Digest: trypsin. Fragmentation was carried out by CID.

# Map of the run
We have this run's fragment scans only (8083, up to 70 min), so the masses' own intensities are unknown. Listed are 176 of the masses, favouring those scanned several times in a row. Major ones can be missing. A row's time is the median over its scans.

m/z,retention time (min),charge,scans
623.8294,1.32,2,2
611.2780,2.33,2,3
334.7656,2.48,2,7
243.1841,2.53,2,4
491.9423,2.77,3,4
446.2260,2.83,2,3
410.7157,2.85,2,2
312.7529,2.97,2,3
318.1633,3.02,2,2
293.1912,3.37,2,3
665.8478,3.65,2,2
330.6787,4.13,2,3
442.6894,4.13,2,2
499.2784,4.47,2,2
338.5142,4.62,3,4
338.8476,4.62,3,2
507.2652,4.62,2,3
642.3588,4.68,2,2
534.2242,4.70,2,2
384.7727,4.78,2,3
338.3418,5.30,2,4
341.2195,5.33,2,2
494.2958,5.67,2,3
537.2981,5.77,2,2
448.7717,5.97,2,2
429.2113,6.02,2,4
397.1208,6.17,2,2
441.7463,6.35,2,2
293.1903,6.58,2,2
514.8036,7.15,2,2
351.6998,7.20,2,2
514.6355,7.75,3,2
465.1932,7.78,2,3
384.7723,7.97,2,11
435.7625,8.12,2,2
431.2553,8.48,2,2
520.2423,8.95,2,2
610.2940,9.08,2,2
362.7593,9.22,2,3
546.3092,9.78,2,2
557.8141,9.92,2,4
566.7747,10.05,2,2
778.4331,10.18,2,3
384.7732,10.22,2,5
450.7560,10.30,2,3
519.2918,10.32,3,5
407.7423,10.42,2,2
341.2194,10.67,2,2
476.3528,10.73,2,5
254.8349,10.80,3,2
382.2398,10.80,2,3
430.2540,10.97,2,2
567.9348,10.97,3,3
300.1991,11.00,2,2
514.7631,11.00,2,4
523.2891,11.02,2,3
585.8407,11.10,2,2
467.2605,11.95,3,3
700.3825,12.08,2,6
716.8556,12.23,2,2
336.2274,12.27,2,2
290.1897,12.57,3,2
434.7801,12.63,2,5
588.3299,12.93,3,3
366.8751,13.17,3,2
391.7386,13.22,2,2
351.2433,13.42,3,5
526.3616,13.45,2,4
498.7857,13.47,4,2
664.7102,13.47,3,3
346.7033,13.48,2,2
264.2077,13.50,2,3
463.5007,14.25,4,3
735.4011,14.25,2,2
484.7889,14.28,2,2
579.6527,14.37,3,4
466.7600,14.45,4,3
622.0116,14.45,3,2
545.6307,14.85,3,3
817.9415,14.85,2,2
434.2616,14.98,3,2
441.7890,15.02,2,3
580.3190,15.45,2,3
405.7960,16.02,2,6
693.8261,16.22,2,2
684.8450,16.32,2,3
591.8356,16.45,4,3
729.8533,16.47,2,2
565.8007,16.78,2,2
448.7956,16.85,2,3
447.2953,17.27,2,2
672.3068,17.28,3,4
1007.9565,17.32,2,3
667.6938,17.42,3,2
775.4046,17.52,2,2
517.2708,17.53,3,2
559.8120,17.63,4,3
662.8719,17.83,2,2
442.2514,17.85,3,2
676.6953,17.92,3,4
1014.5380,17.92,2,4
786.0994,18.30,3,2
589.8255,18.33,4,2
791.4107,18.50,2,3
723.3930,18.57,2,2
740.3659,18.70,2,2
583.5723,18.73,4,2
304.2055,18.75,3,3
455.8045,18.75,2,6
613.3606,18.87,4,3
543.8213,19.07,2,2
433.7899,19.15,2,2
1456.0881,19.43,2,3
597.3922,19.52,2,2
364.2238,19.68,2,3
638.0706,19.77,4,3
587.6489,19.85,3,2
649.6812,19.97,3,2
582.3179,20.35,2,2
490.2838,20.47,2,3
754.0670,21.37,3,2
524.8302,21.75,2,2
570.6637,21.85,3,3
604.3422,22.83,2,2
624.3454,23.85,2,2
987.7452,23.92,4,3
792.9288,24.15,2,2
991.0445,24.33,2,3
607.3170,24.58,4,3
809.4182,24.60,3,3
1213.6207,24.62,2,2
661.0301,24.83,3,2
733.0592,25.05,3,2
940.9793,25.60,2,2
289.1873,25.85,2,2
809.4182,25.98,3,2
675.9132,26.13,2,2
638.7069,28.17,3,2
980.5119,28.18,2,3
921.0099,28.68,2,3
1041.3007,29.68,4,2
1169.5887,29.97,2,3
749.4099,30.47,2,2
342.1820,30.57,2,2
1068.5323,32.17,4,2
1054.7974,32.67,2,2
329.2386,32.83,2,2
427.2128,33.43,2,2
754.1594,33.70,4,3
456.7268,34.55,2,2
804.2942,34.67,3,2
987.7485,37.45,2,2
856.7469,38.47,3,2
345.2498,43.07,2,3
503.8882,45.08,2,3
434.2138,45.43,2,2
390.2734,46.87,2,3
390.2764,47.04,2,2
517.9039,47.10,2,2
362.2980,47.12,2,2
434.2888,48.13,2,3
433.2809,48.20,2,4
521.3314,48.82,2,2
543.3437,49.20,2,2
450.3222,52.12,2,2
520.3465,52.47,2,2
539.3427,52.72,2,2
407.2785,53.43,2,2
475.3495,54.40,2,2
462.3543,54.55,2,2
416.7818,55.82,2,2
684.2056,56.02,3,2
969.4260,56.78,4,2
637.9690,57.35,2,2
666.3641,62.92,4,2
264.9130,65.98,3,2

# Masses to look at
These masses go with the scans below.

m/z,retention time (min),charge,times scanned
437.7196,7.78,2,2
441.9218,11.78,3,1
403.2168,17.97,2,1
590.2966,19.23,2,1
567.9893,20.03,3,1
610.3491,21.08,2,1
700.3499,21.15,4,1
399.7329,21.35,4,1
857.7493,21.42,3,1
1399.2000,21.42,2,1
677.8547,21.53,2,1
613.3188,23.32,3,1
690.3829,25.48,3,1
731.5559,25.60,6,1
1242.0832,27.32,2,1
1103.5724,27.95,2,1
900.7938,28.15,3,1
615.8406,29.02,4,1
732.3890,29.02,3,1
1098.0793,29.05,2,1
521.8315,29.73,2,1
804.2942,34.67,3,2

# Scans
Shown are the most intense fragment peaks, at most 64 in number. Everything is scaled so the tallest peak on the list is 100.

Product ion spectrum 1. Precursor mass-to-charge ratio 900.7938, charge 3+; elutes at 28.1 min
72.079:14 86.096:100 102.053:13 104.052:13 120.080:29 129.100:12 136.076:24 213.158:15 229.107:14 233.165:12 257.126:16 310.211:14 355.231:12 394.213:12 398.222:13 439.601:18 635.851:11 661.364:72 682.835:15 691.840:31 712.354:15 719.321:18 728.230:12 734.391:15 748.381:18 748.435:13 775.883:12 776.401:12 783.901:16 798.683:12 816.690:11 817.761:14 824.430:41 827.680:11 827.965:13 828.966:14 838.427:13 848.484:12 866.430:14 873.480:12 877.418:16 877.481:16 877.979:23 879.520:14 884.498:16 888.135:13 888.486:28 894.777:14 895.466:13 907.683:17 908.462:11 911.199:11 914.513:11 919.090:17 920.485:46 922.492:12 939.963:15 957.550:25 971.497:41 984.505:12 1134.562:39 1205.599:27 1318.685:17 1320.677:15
Peptide call: QQKEPMIGVNQELAYFYPELFR
ID confidence: 0.90
Fragment ions:
72.079:14(imm(V)) 86.096:100(imm(L/I)) 102.053:13(unassigned) 104.052:13(imm(M)) 120.080:29(imm(F)) 129.100:12(unassigned) 136.076:24(imm(Y)) 213.158:15(unassigned) 229.107:14(unassigned) 233.165:12(unassigned) 257.126:16(b2+) 310.211:14(unassigned) 355.231:12(unassigned) 394.213:12(unassigned) 398.222:13(unassigned) 439.601:18(unassigned) 635.851:11(unassigned) 661.364:72(y5+) 682.835:15(b12-H2O++) 691.840:31(b12++) 712.354:15(unassigned) 719.321:18(unassigned) 728.230:12(unassigned) 734.391:15(unassigned) 748.381:18(b13++) 748.435:13(unassigned) 775.883:12(unassigned) 776.401:12(unassigned) 783.901:16(b14++) 798.683:12(unassigned) 816.690:11(unassigned) 817.761:14(unassigned) 824.430:41(y6+) 827.680:11(unassigned) 827.965:13(unassigned) 828.966:14(unassigned) 838.427:13(unassigned) 848.484:12(unassigned) 866.430:14(unassigned) 873.480:12(unassigned) 877.418:16(unassigned) 877.481:16(unassigned) 877.979:23(unassigned) 879.520:14(unassigned) 884.498:16(unassigned) 888.135:13(unassigned) 888.486:28(unassigned) 894.777:14(prec-H2O+++) 895.466:13(unassigned) 907.683:17(unassigned) 908.462:11(unassigned) 911.199:11(unassigned) 914.513:11(unassigned) 919.090:17(unassigned) 920.485:46(unassigned) 922.492:12(unassigned) 939.963:15(unassigned) 957.550:25(unassigned) 971.497:41(y7+) 984.505:12(unassigned) 1134.562:39(y8+) 1205.599:27(y9+) 1318.685:17(y10+) 1320.677:15(unassigned)

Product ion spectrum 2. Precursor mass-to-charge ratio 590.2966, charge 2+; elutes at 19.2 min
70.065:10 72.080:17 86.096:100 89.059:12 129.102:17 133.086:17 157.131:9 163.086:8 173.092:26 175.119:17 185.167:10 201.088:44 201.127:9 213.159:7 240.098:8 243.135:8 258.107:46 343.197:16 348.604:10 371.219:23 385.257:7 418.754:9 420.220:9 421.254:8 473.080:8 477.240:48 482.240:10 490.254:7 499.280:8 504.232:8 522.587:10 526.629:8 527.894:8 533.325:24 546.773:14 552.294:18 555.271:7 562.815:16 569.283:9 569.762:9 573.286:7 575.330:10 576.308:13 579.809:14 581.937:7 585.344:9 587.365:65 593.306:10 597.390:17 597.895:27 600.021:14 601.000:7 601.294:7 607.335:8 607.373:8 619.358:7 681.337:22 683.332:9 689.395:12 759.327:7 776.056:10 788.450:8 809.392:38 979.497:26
Peptide call: AEGLQEMFVR
ID confidence: 0.99
Fragment ions:
70.065:10(unassigned) 72.080:17(imm(V)) 86.096:100(imm(L/I)) 89.059:12(unassigned) 129.102:17(unassigned) 133.086:17(unassigned) 157.131:9(unassigned) 163.086:8(unassigned) 173.092:26(a2+) 175.119:17(y1+) 185.167:10(unassigned) 201.088:44(b2+) 201.127:9(unassigned) 213.159:7(unassigned) 240.098:8(b3-H2O+) 243.135:8(unassigned) 258.107:46(b3+) 343.197:16(unassigned) 348.604:10(unassigned) 371.219:23(unassigned) 385.257:7(unassigned) 418.754:9(unassigned) 420.220:9(unassigned) 421.254:8(y3+) 473.080:8(unassigned) 477.240:48(unassigned) 482.240:10(unassigned) 490.254:7(y8++) 499.280:8(unassigned) 504.232:8(unassigned) 522.587:10(unassigned) 526.629:8(unassigned) 527.894:8(unassigned) 533.325:24(unassigned) 546.773:14(unassigned) 552.294:18(y4+) 555.271:7(unassigned) 562.815:16(unassigned) 569.283:9(unassigned) 569.762:9(unassigned) 573.286:7(unassigned) 575.330:10(unassigned) 576.308:13(unassigned) 579.809:14(unassigned) 581.937:7(unassigned) 585.344:9(unassigned) 587.365:65(unassigned) 593.306:10(unassigned) 597.390:17(unassigned) 597.895:27(unassigned) 600.021:14(unassigned) 601.000:7(unassigned) 601.294:7(unassigned) 607.335:8(unassigned) 607.373:8(unassigned) 619.358:7(unassigned) 681.337:22(y5+) 683.332:9(unassigned) 689.395:12(unassigned) 759.327:7(b7+) 776.056:10(unassigned) 788.450:8(unassigned) 809.392:38(y6+) 979.497:26(y8+)

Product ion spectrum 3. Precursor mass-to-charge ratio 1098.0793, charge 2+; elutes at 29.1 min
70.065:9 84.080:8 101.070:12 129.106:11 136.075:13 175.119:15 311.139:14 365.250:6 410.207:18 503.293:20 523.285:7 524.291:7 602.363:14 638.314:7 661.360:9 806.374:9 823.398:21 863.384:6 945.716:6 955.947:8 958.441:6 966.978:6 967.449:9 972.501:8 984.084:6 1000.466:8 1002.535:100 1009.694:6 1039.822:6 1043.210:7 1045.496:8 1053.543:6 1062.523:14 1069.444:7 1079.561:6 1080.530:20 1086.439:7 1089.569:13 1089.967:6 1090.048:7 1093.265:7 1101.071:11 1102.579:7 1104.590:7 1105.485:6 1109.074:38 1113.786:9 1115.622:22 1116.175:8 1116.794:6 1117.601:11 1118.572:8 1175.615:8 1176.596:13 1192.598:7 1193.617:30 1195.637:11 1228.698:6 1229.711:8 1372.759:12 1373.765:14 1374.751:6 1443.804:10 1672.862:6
Peptide call: YFVLN(deam)NAGSLIPTMAVSQLR
ID confidence: 0.95
Fragment ions:
70.065:9(imm(P)) 84.080:8(unassigned) 101.070:12(imm(Q)) 129.106:11(unassigned) 136.075:13(imm(Y)) 175.119:15(y1+) 311.139:14(b2+) 365.250:6(unassigned) 410.207:18(b3+) 503.293:20(y4+) 523.285:7(b4+) 524.291:7(unassigned) 602.363:14(y5+) 638.314:7(b5+) 661.360:9(unassigned) 806.374:9(b7-NH3+) 823.398:21(b7+) 863.384:6(b8-NH3+) 945.716:6(unassigned) 955.947:8(unassigned) 958.441:6(unassigned) 966.978:6(unassigned) 967.449:9(b9+) 972.501:8(unassigned) 984.084:6(unassigned) 1000.466:8(unassigned) 1002.535:100(y9+) 1009.694:6(unassigned) 1039.822:6(unassigned) 1043.210:7(unassigned) 1045.496:8(unassigned) 1053.543:6(unassigned) 1062.523:14(b10-H2O+) 1069.444:7(unassigned) 1079.561:6(unassigned) 1080.530:20(b10+) 1086.439:7(unassigned) 1089.569:13(prec-NH3++) 1089.967:6(unassigned) 1090.048:7(unassigned) 1093.265:7(unassigned) 1101.071:11(unassigned) 1102.579:7(unassigned) 1104.590:7(unassigned) 1105.485:6(unassigned) 1109.074:38(unassigned) 1113.786:9(unassigned) 1115.622:22(y10+) 1116.175:8(unassigned) 1116.794:6(unassigned) 1117.601:11(unassigned) 1118.572:8(unassigned) 1175.615:8(b11-H2O+) 1176.596:13(b11-NH3+) 1192.598:7(unassigned) 1193.617:30(b11+) 1195.637:11(unassigned) 1228.698:6(y11+) 1229.711:8(y11+ isotope) 1372.759:12(y13+) 1373.765:14(y13+ isotope) 1374.751:6(unassigned) 1443.804:10(y14+) 1672.862:6(y16+)

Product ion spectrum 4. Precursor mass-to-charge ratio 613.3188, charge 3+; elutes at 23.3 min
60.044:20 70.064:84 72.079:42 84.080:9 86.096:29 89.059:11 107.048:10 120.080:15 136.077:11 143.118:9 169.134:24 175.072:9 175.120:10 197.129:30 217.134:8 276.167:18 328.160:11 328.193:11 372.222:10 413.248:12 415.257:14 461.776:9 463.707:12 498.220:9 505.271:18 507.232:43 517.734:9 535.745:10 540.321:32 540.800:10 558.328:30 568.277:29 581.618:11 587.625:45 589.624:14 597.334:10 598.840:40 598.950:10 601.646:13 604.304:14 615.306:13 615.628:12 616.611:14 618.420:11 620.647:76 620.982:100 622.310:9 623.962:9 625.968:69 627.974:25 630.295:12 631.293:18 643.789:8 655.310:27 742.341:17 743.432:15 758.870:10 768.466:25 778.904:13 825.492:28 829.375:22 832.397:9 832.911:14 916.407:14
Peptide call: VPFTLPLGPSSSSYETR
ID confidence: 0.99
Fragment ions:
60.044:20(imm(S)) 70.064:84(imm(P)) 72.079:42(imm(V)) 84.080:9(unassigned) 86.096:29(imm(L/I)) 89.059:11(unassigned) 107.048:10(unassigned) 120.080:15(imm(F)) 136.077:11(imm(Y)) 143.118:9(unassigned) 169.134:24(a2+) 175.072:9(int(SS)) 175.120:10(y1+) 197.129:30(b2+) 217.134:8(unassigned) 276.167:18(y2+) 328.160:11(y5++) 328.193:11(unassigned) 372.222:10(unassigned) 413.248:12(unassigned) 415.257:14(unassigned) 461.776:9(unassigned) 463.707:12(unassigned) 498.220:9(unassigned) 505.271:18(unassigned) 507.232:43(y9++) 517.734:9(unassigned) 535.745:10(y10++) 540.321:32(b5-H2O+) 540.800:10(unassigned) 558.328:30(b5+) 568.277:29(y4+) 581.618:11(unassigned) 587.625:45(unassigned) 589.624:14(unassigned) 597.334:10(unassigned) 598.840:40(unassigned) 598.950:10(unassigned) 601.646:13(unassigned) 604.304:14(unassigned) 615.306:13(unassigned) 615.628:12(unassigned) 616.611:14(unassigned) 618.420:11(unassigned) 620.647:76(unassigned) 620.982:100(unassigned) 622.310:9(unassigned) 623.962:9(unassigned) 625.968:69(unassigned) 627.974:25(unassigned) 630.295:12(unassigned) 631.293:18(unassigned) 643.789:8(unassigned) 655.310:27(y5+) 742.341:17(y6+) 743.432:15(unassigned) 758.870:10(unassigned) 768.466:25(b7+) 778.904:13(unassigned) 825.492:28(b8+) 829.375:22(y7+) 832.397:9(unassigned) 832.911:14(unassigned) 916.407:14(y8+)

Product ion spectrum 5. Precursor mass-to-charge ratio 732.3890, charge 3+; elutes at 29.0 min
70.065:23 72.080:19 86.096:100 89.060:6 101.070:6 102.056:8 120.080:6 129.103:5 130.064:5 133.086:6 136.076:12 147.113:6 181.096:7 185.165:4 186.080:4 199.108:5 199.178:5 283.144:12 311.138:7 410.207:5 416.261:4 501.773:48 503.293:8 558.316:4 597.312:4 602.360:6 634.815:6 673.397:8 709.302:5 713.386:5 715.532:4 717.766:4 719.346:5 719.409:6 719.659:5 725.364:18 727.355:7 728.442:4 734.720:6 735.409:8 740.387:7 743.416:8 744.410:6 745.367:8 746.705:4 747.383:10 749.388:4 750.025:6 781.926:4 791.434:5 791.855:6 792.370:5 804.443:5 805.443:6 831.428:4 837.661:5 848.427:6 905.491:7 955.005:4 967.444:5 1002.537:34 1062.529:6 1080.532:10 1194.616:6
Peptide call: YFVLN(deam)NAGSLIPTMAVSQLR
ID confidence: 0.50
Also possible: YFVLNN(deam)AGSLIPTMAVSQLR (0.45)
Same sequence; the site is what is uncertain.
Fragment ions (first sequence):
70.065:23(imm(P)) 72.080:19(imm(V)) 86.096:100(imm(L/I)) 89.060:6(unassigned) 101.070:6(imm(Q)) 102.056:8(unassigned) 120.080:6(imm(F)) 129.103:5(unassigned) 130.064:5(unassigned) 133.086:6(unassigned) 136.076:12(imm(Y)) 147.113:6(unassigned) 181.096:7(int(PT-H2O)) 185.165:4(unassigned) 186.080:4(unassigned) 199.108:5(int(PT)) 199.178:5(unassigned) 283.144:12(a2+) 311.138:7(b2+) 410.207:5(b3+) 416.261:4(y3+) 501.773:48(y9++) 503.293:8(y4+) 558.316:4(y10++) 597.312:4(unassigned) 602.360:6(y5+) 634.815:6(unassigned) 673.397:8(y6+) 709.302:5(unassigned) 713.386:5(unassigned) 715.532:4(unassigned) 717.766:4(unassigned) 719.346:5(unassigned) 719.409:6(unassigned) 719.659:5(unassigned) 725.364:18(unassigned) 727.355:7(unassigned) 728.442:4(unassigned) 734.720:6(unassigned) 735.409:8(unassigned) 740.387:7(unassigned) 743.416:8(unassigned) 744.410:6(unassigned) 745.367:8(unassigned) 746.705:4(unassigned) 747.383:10(unassigned) 749.388:4(unassigned) 750.025:6(unassigned) 781.926:4(unassigned) 791.434:5(unassigned) 791.855:6(unassigned) 792.370:5(unassigned) 804.443:5(y7+) 805.443:6(unassigned) 831.428:4(unassigned) 837.661:5(unassigned) 848.427:6(unassigned) 905.491:7(y8+) 955.005:4(unassigned) 967.444:5(b9+) 1002.537:34(y9+) 1062.529:6(b10-H2O+) 1080.532:10(b10+) 1194.616:6(unassigned)

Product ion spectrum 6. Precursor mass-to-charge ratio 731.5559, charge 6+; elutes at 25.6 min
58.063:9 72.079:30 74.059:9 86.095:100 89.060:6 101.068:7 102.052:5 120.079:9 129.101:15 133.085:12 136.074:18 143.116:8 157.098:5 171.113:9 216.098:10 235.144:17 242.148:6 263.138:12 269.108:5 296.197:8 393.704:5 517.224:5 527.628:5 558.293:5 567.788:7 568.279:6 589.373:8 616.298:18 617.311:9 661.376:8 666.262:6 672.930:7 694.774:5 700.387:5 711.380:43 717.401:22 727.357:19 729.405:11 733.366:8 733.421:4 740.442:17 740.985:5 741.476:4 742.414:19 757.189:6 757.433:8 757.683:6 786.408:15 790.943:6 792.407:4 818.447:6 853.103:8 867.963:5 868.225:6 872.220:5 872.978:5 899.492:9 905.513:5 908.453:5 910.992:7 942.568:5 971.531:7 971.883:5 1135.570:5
Peptide call: HMTFVIGINTNMIQAGLEAHTKVNAHVPVNVVATIQMKEK
ID confidence: 0.60
Fragment ions:
58.063:9(unassigned) 72.079:30(imm(V)) 74.059:9(y1++) 86.095:100(imm(L/I)) 89.060:6(unassigned) 101.068:7(unassigned) 102.052:5(unassigned) 120.079:9(imm(F)) 129.101:15(y1-H2O+) 133.085:12(unassigned) 136.074:18(unassigned) 143.116:8(unassigned) 157.098:5(unassigned) 171.113:9(unassigned) 216.098:10(unassigned) 235.144:17(unassigned) 242.148:6(unassigned) 263.138:12(unassigned) 269.108:5(b2+) 296.197:8(int(VPV)) 393.704:5(b7++) 517.224:5(b4+) 527.628:5(unassigned) 558.293:5(unassigned) 567.788:7(unassigned) 568.279:6(unassigned) 589.373:8(unassigned) 616.298:18(b5+) 617.311:9(unassigned) 661.376:8(unassigned) 666.262:6(unassigned) 672.930:7(unassigned) 694.774:5(unassigned) 700.387:5(unassigned) 711.380:43(b6-H2O+) 717.401:22(unassigned) 727.357:19(unassigned) 729.405:11(unassigned) 733.366:8(unassigned) 733.421:4(unassigned) 740.442:17(unassigned) 740.985:5(unassigned) 741.476:4(unassigned) 742.414:19(unassigned) 757.189:6(unassigned) 757.433:8(unassigned) 757.683:6(unassigned) 786.408:15(b7+) 790.943:6(unassigned) 792.407:4(b14-NH3++) 818.447:6(unassigned) 853.103:8(unassigned) 867.963:5(unassigned) 868.225:6(unassigned) 872.220:5(unassigned) 872.978:5(unassigned) 899.492:9(b8+) 905.513:5(unassigned) 908.453:5(unassigned) 910.992:7(unassigned) 942.568:5(unassigned) 971.531:7(y27+++) 971.883:5(unassigned) 1135.570:5(unassigned)

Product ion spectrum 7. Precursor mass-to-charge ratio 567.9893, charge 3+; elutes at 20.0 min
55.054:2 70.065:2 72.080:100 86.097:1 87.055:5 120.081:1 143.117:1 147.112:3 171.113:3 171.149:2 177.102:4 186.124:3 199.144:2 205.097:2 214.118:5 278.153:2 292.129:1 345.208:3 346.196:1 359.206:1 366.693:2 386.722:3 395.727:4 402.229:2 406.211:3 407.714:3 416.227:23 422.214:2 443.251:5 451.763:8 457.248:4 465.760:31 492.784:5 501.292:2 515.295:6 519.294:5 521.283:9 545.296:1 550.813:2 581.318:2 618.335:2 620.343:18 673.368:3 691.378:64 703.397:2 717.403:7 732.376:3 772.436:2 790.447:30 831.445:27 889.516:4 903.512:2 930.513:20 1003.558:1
Peptide call: VNAHVPVNVVAT(-h2o)IQMK
ID confidence: 0.45
Fragment ions:
55.054:2(unassigned) 70.065:2(imm(P)) 72.080:100(imm(V)) 86.097:1(imm(L/I)) 87.055:5(imm(N)) 120.081:1(unassigned) 143.117:1(int(VA-CO)) 147.112:3(y1+) 171.113:3(int(VA)) 171.149:2(int(VV-CO)) 177.102:4(unassigned) 186.124:3(a2+) 199.144:2(int(VV)) 205.097:2(unassigned) 214.118:5(b2+) 278.153:2(y2+) 292.129:1(unassigned) 345.208:3(unassigned) 346.196:1(unassigned) 359.206:1(b7++) 366.693:2(unassigned) 386.722:3(y7++) 395.727:4(unassigned) 402.229:2(unassigned) 406.211:3(y3+) 407.714:3(b8-NH3++) 416.227:23(b8++) 422.214:2(b4+) 443.251:5(unassigned) 451.763:8(unassigned) 457.248:4(b9-NH3++) 465.760:31(b9++) 492.784:5(unassigned) 501.292:2(unassigned) 515.295:6(b10++) 519.294:5(y4+) 521.283:9(b5+) 545.296:1(unassigned) 550.813:2(b11++) 581.318:2(unassigned) 618.335:2(b6+) 620.343:18(unassigned) 673.368:3(y6+) 691.378:64(unassigned) 703.397:2(unassigned) 717.403:7(b7+) 732.376:3(unassigned) 772.436:2(y7+) 790.447:30(unassigned) 831.445:27(b8+) 889.516:4(unassigned) 903.512:2(unassigned) 930.513:20(b9+) 1003.558:1(unassigned)

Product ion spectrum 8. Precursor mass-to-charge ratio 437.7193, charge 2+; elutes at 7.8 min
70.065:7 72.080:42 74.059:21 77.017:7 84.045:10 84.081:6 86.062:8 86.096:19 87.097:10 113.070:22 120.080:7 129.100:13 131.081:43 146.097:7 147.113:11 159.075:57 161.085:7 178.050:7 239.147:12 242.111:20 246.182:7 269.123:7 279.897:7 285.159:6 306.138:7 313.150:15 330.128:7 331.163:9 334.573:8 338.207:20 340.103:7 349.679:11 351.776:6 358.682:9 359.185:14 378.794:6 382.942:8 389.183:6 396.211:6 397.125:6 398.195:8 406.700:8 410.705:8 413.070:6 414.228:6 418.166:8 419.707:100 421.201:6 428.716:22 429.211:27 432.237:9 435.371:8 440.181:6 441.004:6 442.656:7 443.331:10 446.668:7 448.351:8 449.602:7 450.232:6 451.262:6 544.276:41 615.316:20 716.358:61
Peptide call: GTTAFSYK
ID confidence: 0.90
Fragment ions:
70.065:7(unassigned) 72.080:42(unassigned) 74.059:21(imm(T)) 77.017:7(unassigned) 84.045:10(unassigned) 84.081:6(imm(K-NH3)) 86.062:8(unassigned) 86.096:19(unassigned) 87.097:10(unassigned) 113.070:22(unassigned) 120.080:7(imm(F)) 129.100:13(unassigned) 131.081:43(a2+) 146.097:7(unassigned) 147.113:11(y1+) 159.075:57(b2+) 161.085:7(unassigned) 178.050:7(unassigned) 239.147:12(unassigned) 242.111:20(b3-H2O+) 246.182:7(unassigned) 269.123:7(unassigned) 279.897:7(unassigned) 285.159:6(unassigned) 306.138:7(unassigned) 313.150:15(b4-H2O+) 330.128:7(unassigned) 331.163:9(b4+) 334.573:8(unassigned) 338.207:20(unassigned) 340.103:7(unassigned) 349.679:11(y6-H2O++) 351.776:6(unassigned) 358.682:9(y6++) 359.185:14(unassigned) 378.794:6(unassigned) 382.942:8(unassigned) 389.183:6(unassigned) 396.211:6(unassigned) 397.125:6(unassigned) 398.195:8(unassigned) 406.700:8(unassigned) 410.705:8(unassigned) 413.070:6(unassigned) 414.228:6(unassigned) 418.166:8(unassigned) 419.707:100(unassigned) 421.201:6(unassigned) 428.716:22(prec-H2O++) 429.211:27(prec-NH3++) 432.237:9(unassigned) 435.371:8(unassigned) 440.181:6(unassigned) 441.004:6(unassigned) 442.656:7(unassigned) 443.331:10(unassigned) 446.668:7(unassigned) 448.351:8(unassigned) 449.602:7(unassigned) 450.232:6(unassigned) 451.262:6(unassigned) 544.276:41(y4+) 615.316:20(y5+) 716.358:61(y6+)

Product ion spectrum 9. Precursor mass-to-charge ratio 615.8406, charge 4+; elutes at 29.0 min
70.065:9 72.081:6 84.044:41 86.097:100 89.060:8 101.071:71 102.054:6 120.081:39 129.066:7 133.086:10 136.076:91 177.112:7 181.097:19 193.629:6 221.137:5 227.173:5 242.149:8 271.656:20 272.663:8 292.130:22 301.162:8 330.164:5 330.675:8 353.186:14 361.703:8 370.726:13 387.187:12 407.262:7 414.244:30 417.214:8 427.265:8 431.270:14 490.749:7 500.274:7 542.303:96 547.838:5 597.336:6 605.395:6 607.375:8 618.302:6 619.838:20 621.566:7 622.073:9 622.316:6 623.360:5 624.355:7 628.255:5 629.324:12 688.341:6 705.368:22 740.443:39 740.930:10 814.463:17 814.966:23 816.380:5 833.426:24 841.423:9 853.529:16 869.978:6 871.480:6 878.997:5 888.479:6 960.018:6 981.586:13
Peptide call: RGSLQYQFGSELLQLPVHLFK
ID confidence: 0.99
Fragment ions:
70.065:9(imm(P)) 72.081:6(imm(V)) 84.044:41(imm(E-H2O)) 86.097:100(imm(L/I)) 89.060:8(unassigned) 101.071:71(imm(Q)) 102.054:6(imm(E)) 120.081:39(imm(F)) 129.066:7(unassigned) 133.086:10(unassigned) 136.076:91(imm(Y)) 177.112:7(unassigned) 181.097:19(unassigned) 193.629:6(unassigned) 221.137:5(unassigned) 227.173:5(int(LL)) 242.149:8(int(LQ)) 271.656:20(b5++) 272.663:8(y4++) 292.130:22(int(QY)) 301.162:8(b3+) 330.164:5(int(SEL)) 330.675:8(unassigned) 353.186:14(b6++) 361.703:8(unassigned) 370.726:13(y6++) 387.187:12(int(GSEL)) 407.262:7(y3+) 414.244:30(b4+) 417.214:8(b7++) 427.265:8(y7++) 431.270:14(unassigned) 490.749:7(b8++) 500.274:7(unassigned) 542.303:96(b5+) 547.838:5(y9++) 597.336:6(unassigned) 605.395:6(unassigned) 607.375:8(unassigned) 618.302:6(b11-H2O++) 619.838:20(unassigned) 621.566:7(unassigned) 622.073:9(unassigned) 622.316:6(unassigned) 623.360:5(unassigned) 624.355:7(unassigned) 628.255:5(unassigned) 629.324:12(unassigned) 688.341:6(b6-NH3+) 705.368:22(b6+) 740.443:39(y6+) 740.930:10(y13++) 814.463:17(y14++) 814.966:23(y14++ isotope) 816.380:5(unassigned) 833.426:24(b7+) 841.423:9(unassigned) 853.529:16(y7+) 869.978:6(y15-NH3++) 871.480:6(unassigned) 878.997:5(unassigned) 888.479:6(unassigned) 960.018:6(y16++) 981.586:13(y8+)

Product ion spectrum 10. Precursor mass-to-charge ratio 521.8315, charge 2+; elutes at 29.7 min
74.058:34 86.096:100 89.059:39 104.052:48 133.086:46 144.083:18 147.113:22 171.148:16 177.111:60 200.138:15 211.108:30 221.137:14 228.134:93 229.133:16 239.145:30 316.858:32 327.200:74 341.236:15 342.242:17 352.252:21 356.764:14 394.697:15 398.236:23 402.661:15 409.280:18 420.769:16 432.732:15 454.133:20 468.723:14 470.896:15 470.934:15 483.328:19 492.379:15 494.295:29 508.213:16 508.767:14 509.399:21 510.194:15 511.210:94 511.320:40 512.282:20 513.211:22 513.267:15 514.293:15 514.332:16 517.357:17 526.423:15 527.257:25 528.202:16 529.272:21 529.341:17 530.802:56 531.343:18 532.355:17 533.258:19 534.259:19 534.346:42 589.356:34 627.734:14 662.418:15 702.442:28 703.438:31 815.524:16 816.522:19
Peptide call: LNILELSLK
ID confidence: 0.95
Fragment ions:
74.058:34(unassigned) 86.096:100(imm(L/I)) 89.059:39(unassigned) 104.052:48(unassigned) 133.086:46(unassigned) 144.083:18(unassigned) 147.113:22(y1+) 171.148:16(unassigned) 177.111:60(unassigned) 200.138:15(a2+) 211.108:30(b2-NH3+) 221.137:14(unassigned) 228.134:93(b2+) 229.133:16(unassigned) 239.145:30(unassigned) 316.858:32(unassigned) 327.200:74(unassigned) 341.236:15(unassigned) 342.242:17(unassigned) 352.252:21(unassigned) 356.764:14(unassigned) 394.697:15(unassigned) 398.236:23(unassigned) 402.661:15(unassigned) 409.280:18(unassigned) 420.769:16(unassigned) 432.732:15(unassigned) 454.133:20(unassigned) 468.723:14(unassigned) 470.896:15(unassigned) 470.934:15(unassigned) 483.328:19(unassigned) 492.379:15(unassigned) 494.295:29(unassigned) 508.213:16(unassigned) 508.767:14(unassigned) 509.399:21(unassigned) 510.194:15(unassigned) 511.210:94(unassigned) 511.320:40(unassigned) 512.282:20(unassigned) 513.211:22(unassigned) 513.267:15(unassigned) 514.293:15(unassigned) 514.332:16(unassigned) 517.357:17(unassigned) 526.423:15(unassigned) 527.257:25(unassigned) 528.202:16(unassigned) 529.272:21(unassigned) 529.341:17(unassigned) 530.802:56(unassigned) 531.343:18(unassigned) 532.355:17(unassigned) 533.258:19(unassigned) 534.259:19(unassigned) 534.346:42(unassigned) 589.356:34(y5+) 627.734:14(unassigned) 662.418:15(unassigned) 702.442:28(y6+) 703.438:31(unassigned) 815.524:16(y7+) 816.522:19(unassigned)

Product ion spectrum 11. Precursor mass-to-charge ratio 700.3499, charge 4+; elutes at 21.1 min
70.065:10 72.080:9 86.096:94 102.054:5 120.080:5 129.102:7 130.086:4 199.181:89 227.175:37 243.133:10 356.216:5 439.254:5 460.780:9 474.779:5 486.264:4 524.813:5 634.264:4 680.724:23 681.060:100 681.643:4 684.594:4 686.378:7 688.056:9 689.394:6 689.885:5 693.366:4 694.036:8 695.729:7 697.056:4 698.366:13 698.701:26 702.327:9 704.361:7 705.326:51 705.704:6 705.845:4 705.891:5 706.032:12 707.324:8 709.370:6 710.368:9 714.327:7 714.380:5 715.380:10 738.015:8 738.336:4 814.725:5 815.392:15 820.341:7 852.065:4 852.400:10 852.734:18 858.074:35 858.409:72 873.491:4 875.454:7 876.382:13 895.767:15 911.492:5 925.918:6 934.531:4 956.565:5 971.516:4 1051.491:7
Peptide call: no reliable match

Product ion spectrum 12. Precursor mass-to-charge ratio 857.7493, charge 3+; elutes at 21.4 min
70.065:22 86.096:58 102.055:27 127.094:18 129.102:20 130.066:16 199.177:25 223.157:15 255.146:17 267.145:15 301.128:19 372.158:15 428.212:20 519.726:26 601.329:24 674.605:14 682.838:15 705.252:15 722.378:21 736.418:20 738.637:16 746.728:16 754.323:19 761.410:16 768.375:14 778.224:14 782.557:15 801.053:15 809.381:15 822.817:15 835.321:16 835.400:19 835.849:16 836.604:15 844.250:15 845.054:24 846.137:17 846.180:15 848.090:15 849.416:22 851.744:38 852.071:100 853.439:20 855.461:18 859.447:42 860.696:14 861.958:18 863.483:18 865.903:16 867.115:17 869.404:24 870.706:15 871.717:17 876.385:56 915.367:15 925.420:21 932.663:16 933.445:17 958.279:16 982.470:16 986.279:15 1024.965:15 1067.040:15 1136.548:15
Peptide call: unassigned

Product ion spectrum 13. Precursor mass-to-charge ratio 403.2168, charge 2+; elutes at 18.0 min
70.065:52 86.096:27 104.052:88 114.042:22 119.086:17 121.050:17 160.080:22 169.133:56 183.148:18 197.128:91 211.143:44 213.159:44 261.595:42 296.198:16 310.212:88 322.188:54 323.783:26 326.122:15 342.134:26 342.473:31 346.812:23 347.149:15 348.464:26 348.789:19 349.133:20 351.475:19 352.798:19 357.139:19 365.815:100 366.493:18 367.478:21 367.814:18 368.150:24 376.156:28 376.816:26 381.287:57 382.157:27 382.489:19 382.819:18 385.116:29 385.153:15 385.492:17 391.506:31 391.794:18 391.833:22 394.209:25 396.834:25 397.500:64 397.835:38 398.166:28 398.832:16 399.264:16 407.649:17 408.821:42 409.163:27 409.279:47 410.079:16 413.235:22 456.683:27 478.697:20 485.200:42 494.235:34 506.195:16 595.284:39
Peptide call: PLTGDFR
ID confidence: 0.40
Fragment ions:
70.065:52(imm(P)) 86.096:27(imm(L/I)) 104.052:88(unassigned) 114.042:22(unassigned) 119.086:17(unassigned) 121.050:17(unassigned) 160.080:22(unassigned) 169.133:56(unassigned) 183.148:18(a2+) 197.128:91(unassigned) 211.143:44(b2+) 213.159:44(unassigned) 261.595:42(unassigned) 296.198:16(unassigned) 310.212:88(unassigned) 322.188:54(y2+) 323.783:26(unassigned) 326.122:15(unassigned) 342.134:26(unassigned) 342.473:31(unassigned) 346.812:23(unassigned) 347.149:15(unassigned) 348.464:26(unassigned) 348.789:19(unassigned) 349.133:20(unassigned) 351.475:19(unassigned) 352.798:19(unassigned) 357.139:19(unassigned) 365.815:100(unassigned) 366.493:18(unassigned) 367.478:21(unassigned) 367.814:18(unassigned) 368.150:24(unassigned) 376.156:28(unassigned) 376.816:26(unassigned) 381.287:57(unassigned) 382.157:27(unassigned) 382.489:19(unassigned) 382.819:18(unassigned) 385.116:29(unassigned) 385.153:15(unassigned) 385.492:17(unassigned) 391.506:31(unassigned) 391.794:18(unassigned) 391.833:22(unassigned) 394.209:25(prec-H2O++) 396.834:25(unassigned) 397.500:64(unassigned) 397.835:38(unassigned) 398.166:28(unassigned) 398.832:16(unassigned) 399.264:16(unassigned) 407.649:17(unassigned) 408.821:42(unassigned) 409.163:27(unassigned) 409.279:47(unassigned) 410.079:16(unassigned) 413.235:22(unassigned) 456.683:27(unassigned) 478.697:20(unassigned) 485.200:42(unassigned) 494.235:34(y4+) 506.195:16(unassigned) 595.284:39(y5+)

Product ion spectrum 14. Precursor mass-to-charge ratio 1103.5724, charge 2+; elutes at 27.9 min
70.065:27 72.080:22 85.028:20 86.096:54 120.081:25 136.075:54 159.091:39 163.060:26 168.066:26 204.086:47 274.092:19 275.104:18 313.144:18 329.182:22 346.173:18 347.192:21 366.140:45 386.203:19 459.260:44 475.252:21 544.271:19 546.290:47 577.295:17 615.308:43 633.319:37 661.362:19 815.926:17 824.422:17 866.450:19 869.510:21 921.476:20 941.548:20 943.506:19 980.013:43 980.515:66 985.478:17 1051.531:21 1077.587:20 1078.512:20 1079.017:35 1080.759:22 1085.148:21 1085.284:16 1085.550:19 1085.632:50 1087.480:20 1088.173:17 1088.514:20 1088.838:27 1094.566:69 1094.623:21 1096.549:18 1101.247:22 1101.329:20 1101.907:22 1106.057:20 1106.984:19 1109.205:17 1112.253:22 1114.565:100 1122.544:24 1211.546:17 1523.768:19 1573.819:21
Peptide call: TPFISPLLASQSMSIGTQVGTA
ID confidence: 0.90
Fragment ions:
70.065:27(imm(P)) 72.080:22(imm(V)) 85.028:20(unassigned) 86.096:54(imm(L/I)) 120.081:25(imm(F)) 136.075:54(unassigned) 159.091:39(unassigned) 163.060:26(unassigned) 168.066:26(unassigned) 204.086:47(unassigned) 274.092:19(unassigned) 275.104:18(unassigned) 313.144:18(unassigned) 329.182:22(y4-H2O+) 346.173:18(b3+) 347.192:21(y4+) 366.140:45(unassigned) 386.203:19(int(GTQV)) 459.260:44(b4+) 475.252:21(y5+) 544.271:19(unassigned) 546.290:47(b5+) 577.295:17(unassigned) 615.308:43(y7-H2O+) 633.319:37(y7+) 661.362:19(unassigned) 815.926:17(unassigned) 824.422:17(unassigned) 866.450:19(unassigned) 869.510:21(b8+) 921.476:20(unassigned) 941.548:20(unassigned) 943.506:19(unassigned) 980.013:43(unassigned) 980.515:66(unassigned) 985.478:17(unassigned) 1051.531:21(unassigned) 1077.587:20(unassigned) 1078.512:20(unassigned) 1079.017:35(unassigned) 1080.759:22(unassigned) 1085.148:21(unassigned) 1085.284:16(unassigned) 1085.550:19(unassigned) 1085.632:50(unassigned) 1087.480:20(unassigned) 1088.173:17(unassigned) 1088.514:20(unassigned) 1088.838:27(unassigned) 1094.566:69(prec-H2O++) 1094.623:21(unassigned) 1096.549:18(unassigned) 1101.247:22(unassigned) 1101.329:20(unassigned) 1101.907:22(unassigned) 1106.057:20(unassigned) 1106.984:19(unassigned) 1109.205:17(unassigned) 1112.253:22(unassigned) 1114.565:100(unassigned) 1122.544:24(unassigned) 1211.546:17(unassigned) 1523.768:19(unassigned) 1573.819:21(b15+)

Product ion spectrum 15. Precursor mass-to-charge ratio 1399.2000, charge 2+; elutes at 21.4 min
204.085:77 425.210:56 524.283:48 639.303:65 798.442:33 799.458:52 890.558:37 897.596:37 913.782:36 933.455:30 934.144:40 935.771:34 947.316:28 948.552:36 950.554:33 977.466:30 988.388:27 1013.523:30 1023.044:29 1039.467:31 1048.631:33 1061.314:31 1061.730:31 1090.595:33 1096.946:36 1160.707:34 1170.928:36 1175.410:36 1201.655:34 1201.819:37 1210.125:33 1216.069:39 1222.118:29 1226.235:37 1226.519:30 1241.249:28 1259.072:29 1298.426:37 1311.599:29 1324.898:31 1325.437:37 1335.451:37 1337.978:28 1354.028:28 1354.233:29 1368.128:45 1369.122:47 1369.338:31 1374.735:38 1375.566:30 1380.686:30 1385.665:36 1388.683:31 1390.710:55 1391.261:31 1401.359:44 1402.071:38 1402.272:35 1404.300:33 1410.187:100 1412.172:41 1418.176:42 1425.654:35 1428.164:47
Peptide call: IIETLQHIVLNNQQDFHDDVSYR
ID confidence: 0.60
Fragment ions:
204.085:77(unassigned) 425.210:56(y3+) 524.283:48(y4+) 639.303:65(y5+) 798.442:33(unassigned) 799.458:52(unassigned) 890.558:37(unassigned) 897.596:37(unassigned) 913.782:36(unassigned) 933.455:30(unassigned) 934.144:40(unassigned) 935.771:34(unassigned) 947.316:28(unassigned) 948.552:36(b8+) 950.554:33(unassigned) 977.466:30(unassigned) 988.388:27(unassigned) 1013.523:30(b17-H2O++) 1023.044:29(unassigned) 1039.467:31(unassigned) 1048.631:33(unassigned) 1061.314:31(unassigned) 1061.730:31(unassigned) 1090.595:33(unassigned) 1096.946:36(unassigned) 1160.707:34(b10+) 1170.928:36(unassigned) 1175.410:36(unassigned) 1201.655:34(unassigned) 1201.819:37(unassigned) 1210.125:33(unassigned) 1216.069:39(unassigned) 1222.118:29(b21-NH3++) 1226.235:37(unassigned) 1226.519:30(unassigned) 1241.249:28(unassigned) 1259.072:29(unassigned) 1298.426:37(unassigned) 1311.599:29(unassigned) 1324.898:31(unassigned) 1325.437:37(unassigned) 1335.451:37(unassigned) 1337.978:28(unassigned) 1354.028:28(unassigned) 1354.233:29(unassigned) 1368.128:45(unassigned) 1369.122:47(unassigned) 1369.338:31(unassigned) 1374.735:38(unassigned) 1375.566:30(unassigned) 1380.686:30(unassigned) 1385.665:36(unassigned) 1388.683:31(unassigned) 1390.710:55(prec-NH3++) 1391.261:31(unassigned) 1401.359:44(unassigned) 1402.071:38(unassigned) 1402.272:35(unassigned) 1404.300:33(unassigned) 1410.187:100(unassigned) 1412.172:41(unassigned) 1418.176:42(unassigned) 1425.654:35(unassigned) 1428.164:47(unassigned)

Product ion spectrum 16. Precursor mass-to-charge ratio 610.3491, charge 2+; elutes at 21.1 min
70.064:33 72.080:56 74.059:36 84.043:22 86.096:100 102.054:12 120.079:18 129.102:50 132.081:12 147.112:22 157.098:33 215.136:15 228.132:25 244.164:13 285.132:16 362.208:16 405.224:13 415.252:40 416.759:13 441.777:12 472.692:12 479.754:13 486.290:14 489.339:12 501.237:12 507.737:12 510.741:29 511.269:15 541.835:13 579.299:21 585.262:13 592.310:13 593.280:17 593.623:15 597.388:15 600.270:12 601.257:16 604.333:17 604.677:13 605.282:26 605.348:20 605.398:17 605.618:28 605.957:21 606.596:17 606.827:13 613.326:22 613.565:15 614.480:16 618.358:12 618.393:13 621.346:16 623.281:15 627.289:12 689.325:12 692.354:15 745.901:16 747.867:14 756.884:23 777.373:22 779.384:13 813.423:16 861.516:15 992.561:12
Peptide call: LNMMQITIKK
ID confidence: 0.60
Fragment ions:
70.064:33(unassigned) 72.080:56(unassigned) 74.059:36(imm(T)) 84.043:22(imm(Q-NH3)) 86.096:100(imm(L/I)) 102.054:12(unassigned) 120.079:18(unassigned) 129.102:50(y1-H2O+) 132.081:12(unassigned) 147.112:22(y1+) 157.098:33(unassigned) 215.136:15(unassigned) 228.132:25(b2+) 244.164:13(unassigned) 285.132:16(unassigned) 362.208:16(unassigned) 405.224:13(unassigned) 415.252:40(unassigned) 416.759:13(unassigned) 441.777:12(unassigned) 472.692:12(unassigned) 479.754:13(unassigned) 486.290:14(unassigned) 489.339:12(y4+) 501.237:12(unassigned) 507.737:12(unassigned) 510.741:29(unassigned) 511.269:15(unassigned) 541.835:13(unassigned) 579.299:21(unassigned) 585.262:13(unassigned) 592.310:13(unassigned) 593.280:17(unassigned) 593.623:15(unassigned) 597.388:15(unassigned) 600.270:12(b5-H2O+) 601.257:16(unassigned) 604.333:17(unassigned) 604.677:13(unassigned) 605.282:26(unassigned) 605.348:20(unassigned) 605.398:17(unassigned) 605.618:28(unassigned) 605.957:21(unassigned) 606.596:17(unassigned) 606.827:13(unassigned) 613.326:22(unassigned) 613.565:15(unassigned) 614.480:16(unassigned) 618.358:12(unassigned) 618.393:13(unassigned) 621.346:16(unassigned) 623.281:15(unassigned) 627.289:12(unassigned) 689.325:12(unassigned) 692.354:15(unassigned) 745.901:16(unassigned) 747.867:14(unassigned) 756.884:23(unassigned) 777.373:22(unassigned) 779.384:13(unassigned) 813.423:16(unassigned) 861.516:15(y7+) 992.561:12(y8+)

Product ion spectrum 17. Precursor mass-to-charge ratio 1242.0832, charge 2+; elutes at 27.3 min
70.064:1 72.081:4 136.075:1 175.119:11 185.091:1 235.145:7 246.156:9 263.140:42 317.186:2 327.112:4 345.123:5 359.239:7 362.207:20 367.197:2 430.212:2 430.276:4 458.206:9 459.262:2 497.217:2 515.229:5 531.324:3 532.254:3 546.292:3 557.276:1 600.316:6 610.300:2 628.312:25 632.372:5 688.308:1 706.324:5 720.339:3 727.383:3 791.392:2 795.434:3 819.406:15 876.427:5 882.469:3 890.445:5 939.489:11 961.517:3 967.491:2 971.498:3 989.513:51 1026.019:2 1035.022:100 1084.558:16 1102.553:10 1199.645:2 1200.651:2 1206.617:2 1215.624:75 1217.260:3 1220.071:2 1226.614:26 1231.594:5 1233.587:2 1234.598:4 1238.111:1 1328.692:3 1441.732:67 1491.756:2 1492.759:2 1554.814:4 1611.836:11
Peptide call: unknown

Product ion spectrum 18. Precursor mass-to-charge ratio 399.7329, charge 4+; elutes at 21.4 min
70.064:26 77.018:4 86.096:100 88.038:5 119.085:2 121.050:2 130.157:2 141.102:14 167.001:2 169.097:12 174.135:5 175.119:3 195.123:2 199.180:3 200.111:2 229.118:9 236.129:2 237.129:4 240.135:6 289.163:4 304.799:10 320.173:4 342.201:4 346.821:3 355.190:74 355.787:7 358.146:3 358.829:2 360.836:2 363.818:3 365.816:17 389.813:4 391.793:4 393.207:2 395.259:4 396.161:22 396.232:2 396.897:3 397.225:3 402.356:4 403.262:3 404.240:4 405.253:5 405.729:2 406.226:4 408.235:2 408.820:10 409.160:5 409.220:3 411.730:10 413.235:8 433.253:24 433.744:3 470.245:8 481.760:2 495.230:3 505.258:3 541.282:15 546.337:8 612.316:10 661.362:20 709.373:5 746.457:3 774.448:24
Peptide call: RYLLDLLPAAASHR
ID confidence: 0.99
Fragment ions:
70.064:26(imm(P)) 77.018:4(unassigned) 86.096:100(imm(L/I)) 88.038:5(imm(D)) 119.085:2(unassigned) 121.050:2(unassigned) 130.157:2(unassigned) 141.102:14(int(PA-CO)) 167.001:2(unassigned) 169.097:12(int(PA)) 174.135:5(unassigned) 175.119:3(y1+) 195.123:2(unassigned) 199.180:3(unassigned) 200.111:2(y3++) 229.118:9(int(LD)) 236.129:2(unassigned) 237.129:4(y7+++) 240.135:6(int(PAA)) 289.163:4(unassigned) 304.799:10(unassigned) 320.173:4(b2+) 342.201:4(int(LLD)) 346.821:3(unassigned) 355.190:74(y7++) 355.787:7(unassigned) 358.146:3(unassigned) 358.829:2(unassigned) 360.836:2(unassigned) 363.818:3(unassigned) 365.816:17(unassigned) 389.813:4(unassigned) 391.793:4(unassigned) 393.207:2(unassigned) 395.259:4(unassigned) 396.161:22(unassigned) 396.232:2(unassigned) 396.897:3(unassigned) 397.225:3(unassigned) 402.356:4(unassigned) 403.262:3(unassigned) 404.240:4(unassigned) 405.253:5(unassigned) 405.729:2(unassigned) 406.226:4(unassigned) 408.235:2(unassigned) 408.820:10(unassigned) 409.160:5(unassigned) 409.220:3(unassigned) 411.730:10(y8++) 413.235:8(unassigned) 433.253:24(b3+) 433.744:3(unassigned) 470.245:8(y4+) 481.760:2(unassigned) 495.230:3(unassigned) 505.258:3(unassigned) 541.282:15(y5+) 546.337:8(b4+) 612.316:10(y6+) 661.362:20(b5+) 709.373:5(y7+) 746.457:3(a6+) 774.448:24(b6+)

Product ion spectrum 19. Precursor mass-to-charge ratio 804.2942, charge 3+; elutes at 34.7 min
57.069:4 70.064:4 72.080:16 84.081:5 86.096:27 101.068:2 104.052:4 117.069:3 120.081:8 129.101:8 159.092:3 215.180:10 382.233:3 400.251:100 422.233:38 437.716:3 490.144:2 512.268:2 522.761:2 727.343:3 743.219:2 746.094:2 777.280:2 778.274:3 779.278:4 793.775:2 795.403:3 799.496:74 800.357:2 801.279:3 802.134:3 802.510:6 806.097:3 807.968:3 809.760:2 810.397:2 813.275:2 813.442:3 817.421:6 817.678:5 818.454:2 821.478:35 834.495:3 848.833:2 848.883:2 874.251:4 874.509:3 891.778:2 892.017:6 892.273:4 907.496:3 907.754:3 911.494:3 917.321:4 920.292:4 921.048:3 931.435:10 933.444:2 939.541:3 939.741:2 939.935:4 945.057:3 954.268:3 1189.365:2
Peptide call: no peptide assigned

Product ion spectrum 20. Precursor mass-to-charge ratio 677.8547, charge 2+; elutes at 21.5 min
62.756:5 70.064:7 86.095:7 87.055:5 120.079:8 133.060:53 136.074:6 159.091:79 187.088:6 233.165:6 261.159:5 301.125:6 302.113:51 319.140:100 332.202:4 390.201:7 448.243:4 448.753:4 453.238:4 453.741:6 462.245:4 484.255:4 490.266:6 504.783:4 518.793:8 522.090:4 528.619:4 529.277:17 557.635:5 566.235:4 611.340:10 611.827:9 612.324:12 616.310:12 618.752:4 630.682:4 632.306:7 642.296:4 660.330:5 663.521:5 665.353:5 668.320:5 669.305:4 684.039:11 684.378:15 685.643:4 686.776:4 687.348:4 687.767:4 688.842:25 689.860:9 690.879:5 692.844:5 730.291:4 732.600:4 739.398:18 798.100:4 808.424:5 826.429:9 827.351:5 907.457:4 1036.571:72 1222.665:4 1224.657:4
Peptide call: IPASELQSPIWN
ID confidence: 0.80
Fragment ions:
62.756:5(unassigned) 70.064:7(imm(P)) 86.095:7(imm(L/I)) 87.055:5(imm(N)) 120.079:8(unassigned) 133.060:53(y1+) 136.074:6(unassigned) 159.091:79(imm(W)) 187.088:6(unassigned) 233.165:6(unassigned) 261.159:5(unassigned) 301.125:6(unassigned) 302.113:51(y2-NH3+) 319.140:100(y2+) 332.202:4(unassigned) 390.201:7(unassigned) 448.243:4(unassigned) 448.753:4(unassigned) 453.238:4(unassigned) 453.741:6(unassigned) 462.245:4(unassigned) 484.255:4(int(SPIW)) 490.266:6(unassigned) 504.783:4(unassigned) 518.793:8(unassigned) 522.090:4(unassigned) 528.619:4(unassigned) 529.277:17(y4+) 557.635:5(unassigned) 566.235:4(unassigned) 611.340:10(b6+) 611.827:9(unassigned) 612.324:12(unassigned) 616.310:12(y5+) 618.752:4(unassigned) 630.682:4(unassigned) 632.306:7(unassigned) 642.296:4(unassigned) 660.330:5(unassigned) 663.521:5(unassigned) 665.353:5(unassigned) 668.320:5(unassigned) 669.305:4(unassigned) 684.039:11(unassigned) 684.378:15(unassigned) 685.643:4(unassigned) 686.776:4(unassigned) 687.348:4(unassigned) 687.767:4(unassigned) 688.842:25(unassigned) 689.860:9(unassigned) 690.879:5(unassigned) 692.844:5(unassigned) 730.291:4(unassigned) 732.600:4(unassigned) 739.398:18(b7+) 798.100:4(unassigned) 808.424:5(b8-H2O+) 826.429:9(b8+) 827.351:5(unassigned) 907.457:4(unassigned) 1036.571:72(b10+) 1222.665:4(unassigned) 1224.657:4(unassigned)

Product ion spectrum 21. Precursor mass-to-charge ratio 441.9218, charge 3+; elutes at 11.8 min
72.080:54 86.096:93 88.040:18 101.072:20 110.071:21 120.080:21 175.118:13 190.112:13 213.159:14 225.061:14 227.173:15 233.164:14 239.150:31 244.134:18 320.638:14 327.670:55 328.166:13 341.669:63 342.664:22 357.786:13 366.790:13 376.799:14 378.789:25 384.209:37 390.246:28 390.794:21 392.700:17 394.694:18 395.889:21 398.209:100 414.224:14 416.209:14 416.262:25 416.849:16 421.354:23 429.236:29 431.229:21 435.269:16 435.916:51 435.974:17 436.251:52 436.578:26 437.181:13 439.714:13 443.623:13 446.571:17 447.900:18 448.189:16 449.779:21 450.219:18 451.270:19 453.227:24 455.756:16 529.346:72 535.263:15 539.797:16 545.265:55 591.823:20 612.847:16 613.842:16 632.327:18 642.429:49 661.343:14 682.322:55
Peptide call: VSRSDHLLQIR
ID confidence: 0.99
Fragment ions:
72.080:54(imm(V)) 86.096:93(imm(L/I)) 88.040:18(imm(D)) 101.072:20(imm(Q)) 110.071:21(imm(H)) 120.080:21(unassigned) 175.118:13(y1+) 190.112:13(unassigned) 213.159:14(unassigned) 225.061:14(unassigned) 227.173:15(int(LL)) 233.164:14(unassigned) 239.150:31(unassigned) 244.134:18(unassigned) 320.638:14(unassigned) 327.670:55(unassigned) 328.166:13(unassigned) 341.669:63(b6++) 342.664:22(unassigned) 357.786:13(unassigned) 366.790:13(unassigned) 376.799:14(unassigned) 378.789:25(unassigned) 384.209:37(unassigned) 390.246:28(y6++) 390.794:21(unassigned) 392.700:17(unassigned) 394.694:18(unassigned) 395.889:21(unassigned) 398.209:100(b7++) 414.224:14(unassigned) 416.209:14(unassigned) 416.262:25(y3+) 416.849:16(unassigned) 421.354:23(unassigned) 429.236:29(unassigned) 431.229:21(unassigned) 435.269:16(unassigned) 435.916:51(prec-H2O+++) 435.974:17(unassigned) 436.251:52(prec-NH3+++) 436.578:26(unassigned) 437.181:13(unassigned) 439.714:13(unassigned) 443.623:13(unassigned) 446.571:17(unassigned) 447.900:18(unassigned) 448.189:16(unassigned) 449.779:21(unassigned) 450.219:18(unassigned) 451.270:19(unassigned) 453.227:24(unassigned) 455.756:16(unassigned) 529.346:72(y4+) 535.263:15(unassigned) 539.797:16(unassigned) 545.265:55(b5+) 591.823:20(unassigned) 612.847:16(y10++) 613.842:16(unassigned) 632.327:18(unassigned) 642.429:49(y5+) 661.343:14(unassigned) 682.322:55(b6+)

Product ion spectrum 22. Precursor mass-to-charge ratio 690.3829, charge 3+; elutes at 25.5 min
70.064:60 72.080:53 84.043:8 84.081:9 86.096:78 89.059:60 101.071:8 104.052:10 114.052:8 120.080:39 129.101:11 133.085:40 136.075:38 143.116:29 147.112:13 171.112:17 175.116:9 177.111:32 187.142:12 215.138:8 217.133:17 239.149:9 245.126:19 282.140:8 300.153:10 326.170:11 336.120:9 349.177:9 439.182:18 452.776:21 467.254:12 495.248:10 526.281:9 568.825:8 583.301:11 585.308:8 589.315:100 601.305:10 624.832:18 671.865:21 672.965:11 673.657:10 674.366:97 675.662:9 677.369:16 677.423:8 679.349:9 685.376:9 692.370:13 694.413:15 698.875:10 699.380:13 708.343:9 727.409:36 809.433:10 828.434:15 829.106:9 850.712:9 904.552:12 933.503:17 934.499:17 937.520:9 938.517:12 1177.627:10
Peptide call: LGWKELPPEDPLLSAYIK
ID confidence: 0.55
Fragment ions:
70.064:60(imm(P)) 72.080:53(unassigned) 84.043:8(imm(E-H2O)) 84.081:9(imm(K-NH3)) 86.096:78(imm(L/I)) 89.059:60(unassigned) 101.071:8(unassigned) 104.052:10(unassigned) 114.052:8(unassigned) 120.080:39(unassigned) 129.101:11(y1-H2O+) 133.085:40(unassigned) 136.075:38(imm(Y)) 143.116:29(a2+) 147.112:13(y1+) 171.112:17(b2+) 175.116:9(unassigned) 177.111:32(unassigned) 187.142:12(unassigned) 215.138:8(unassigned) 217.133:17(unassigned) 239.149:9(unassigned) 245.126:19(unassigned) 282.140:8(unassigned) 300.153:10(unassigned) 326.170:11(int(DPL)) 336.120:9(unassigned) 349.177:9(unassigned) 439.182:18(int(PPED)) 452.776:21(y8++) 467.254:12(unassigned) 495.248:10(unassigned) 526.281:9(unassigned) 568.825:8(unassigned) 583.301:11(b10++) 585.308:8(unassigned) 589.315:100(unassigned) 601.305:10(unassigned) 624.832:18(unassigned) 671.865:21(y12++) 672.965:11(unassigned) 673.657:10(unassigned) 674.366:97(unassigned) 675.662:9(unassigned) 677.369:16(unassigned) 677.423:8(unassigned) 679.349:9(b12-H2O++) 685.376:9(unassigned) 692.370:13(unassigned) 694.413:15(y6+) 698.875:10(unassigned) 699.380:13(unassigned) 708.343:9(unassigned) 727.409:36(b6+) 809.433:10(unassigned) 828.434:15(unassigned) 829.106:9(unassigned) 850.712:9(unassigned) 904.552:12(y8+) 933.503:17(unassigned) 934.499:17(unassigned) 937.520:9(unassigned) 938.517:12(unassigned) 1177.627:10(unassigned)

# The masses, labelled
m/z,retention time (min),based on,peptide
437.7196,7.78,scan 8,GTTAFSYK
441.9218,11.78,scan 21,VSRSDHLLQIR
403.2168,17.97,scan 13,PLTGDFR (only a guess)
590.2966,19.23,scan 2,AEGLQEMFVR
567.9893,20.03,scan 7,VNAHVPVNVVAT(-h2o)IQMK (only a guess)
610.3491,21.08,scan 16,LNMMQITIKK (uncertain)
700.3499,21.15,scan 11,unknown
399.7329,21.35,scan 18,RYLLDLLPAAASHR
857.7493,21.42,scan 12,unknown
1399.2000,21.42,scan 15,IIETLQHIVLNNQQDFHDDVSYR (uncertain)
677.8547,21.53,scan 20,IPASELQSPIWN (uncertain)
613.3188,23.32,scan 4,VPFTLPLGPSSSSYETR
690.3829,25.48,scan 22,LGWKELPPEDPLLSAYIK (uncertain)
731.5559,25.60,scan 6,HMTFVIGINTNMIQAGLEAHTKVNAHVPVNVVATIQMKEK (uncertain)
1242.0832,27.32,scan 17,unknown
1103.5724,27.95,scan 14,TPFISPLLASQSMSIGTQVGTA
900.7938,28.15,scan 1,QQKEPMIGVNQELAYFYPELFR
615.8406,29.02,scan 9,RGSLQYQFGSELLQLPVHLFK
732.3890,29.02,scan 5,YFVLN(deam)NAGSLIPTMAVSQLR (site uncertain)
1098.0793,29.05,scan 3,YFVLN(deam)NAGSLIPTMAVSQLR
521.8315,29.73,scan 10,LNILELSLK
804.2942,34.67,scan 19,unknown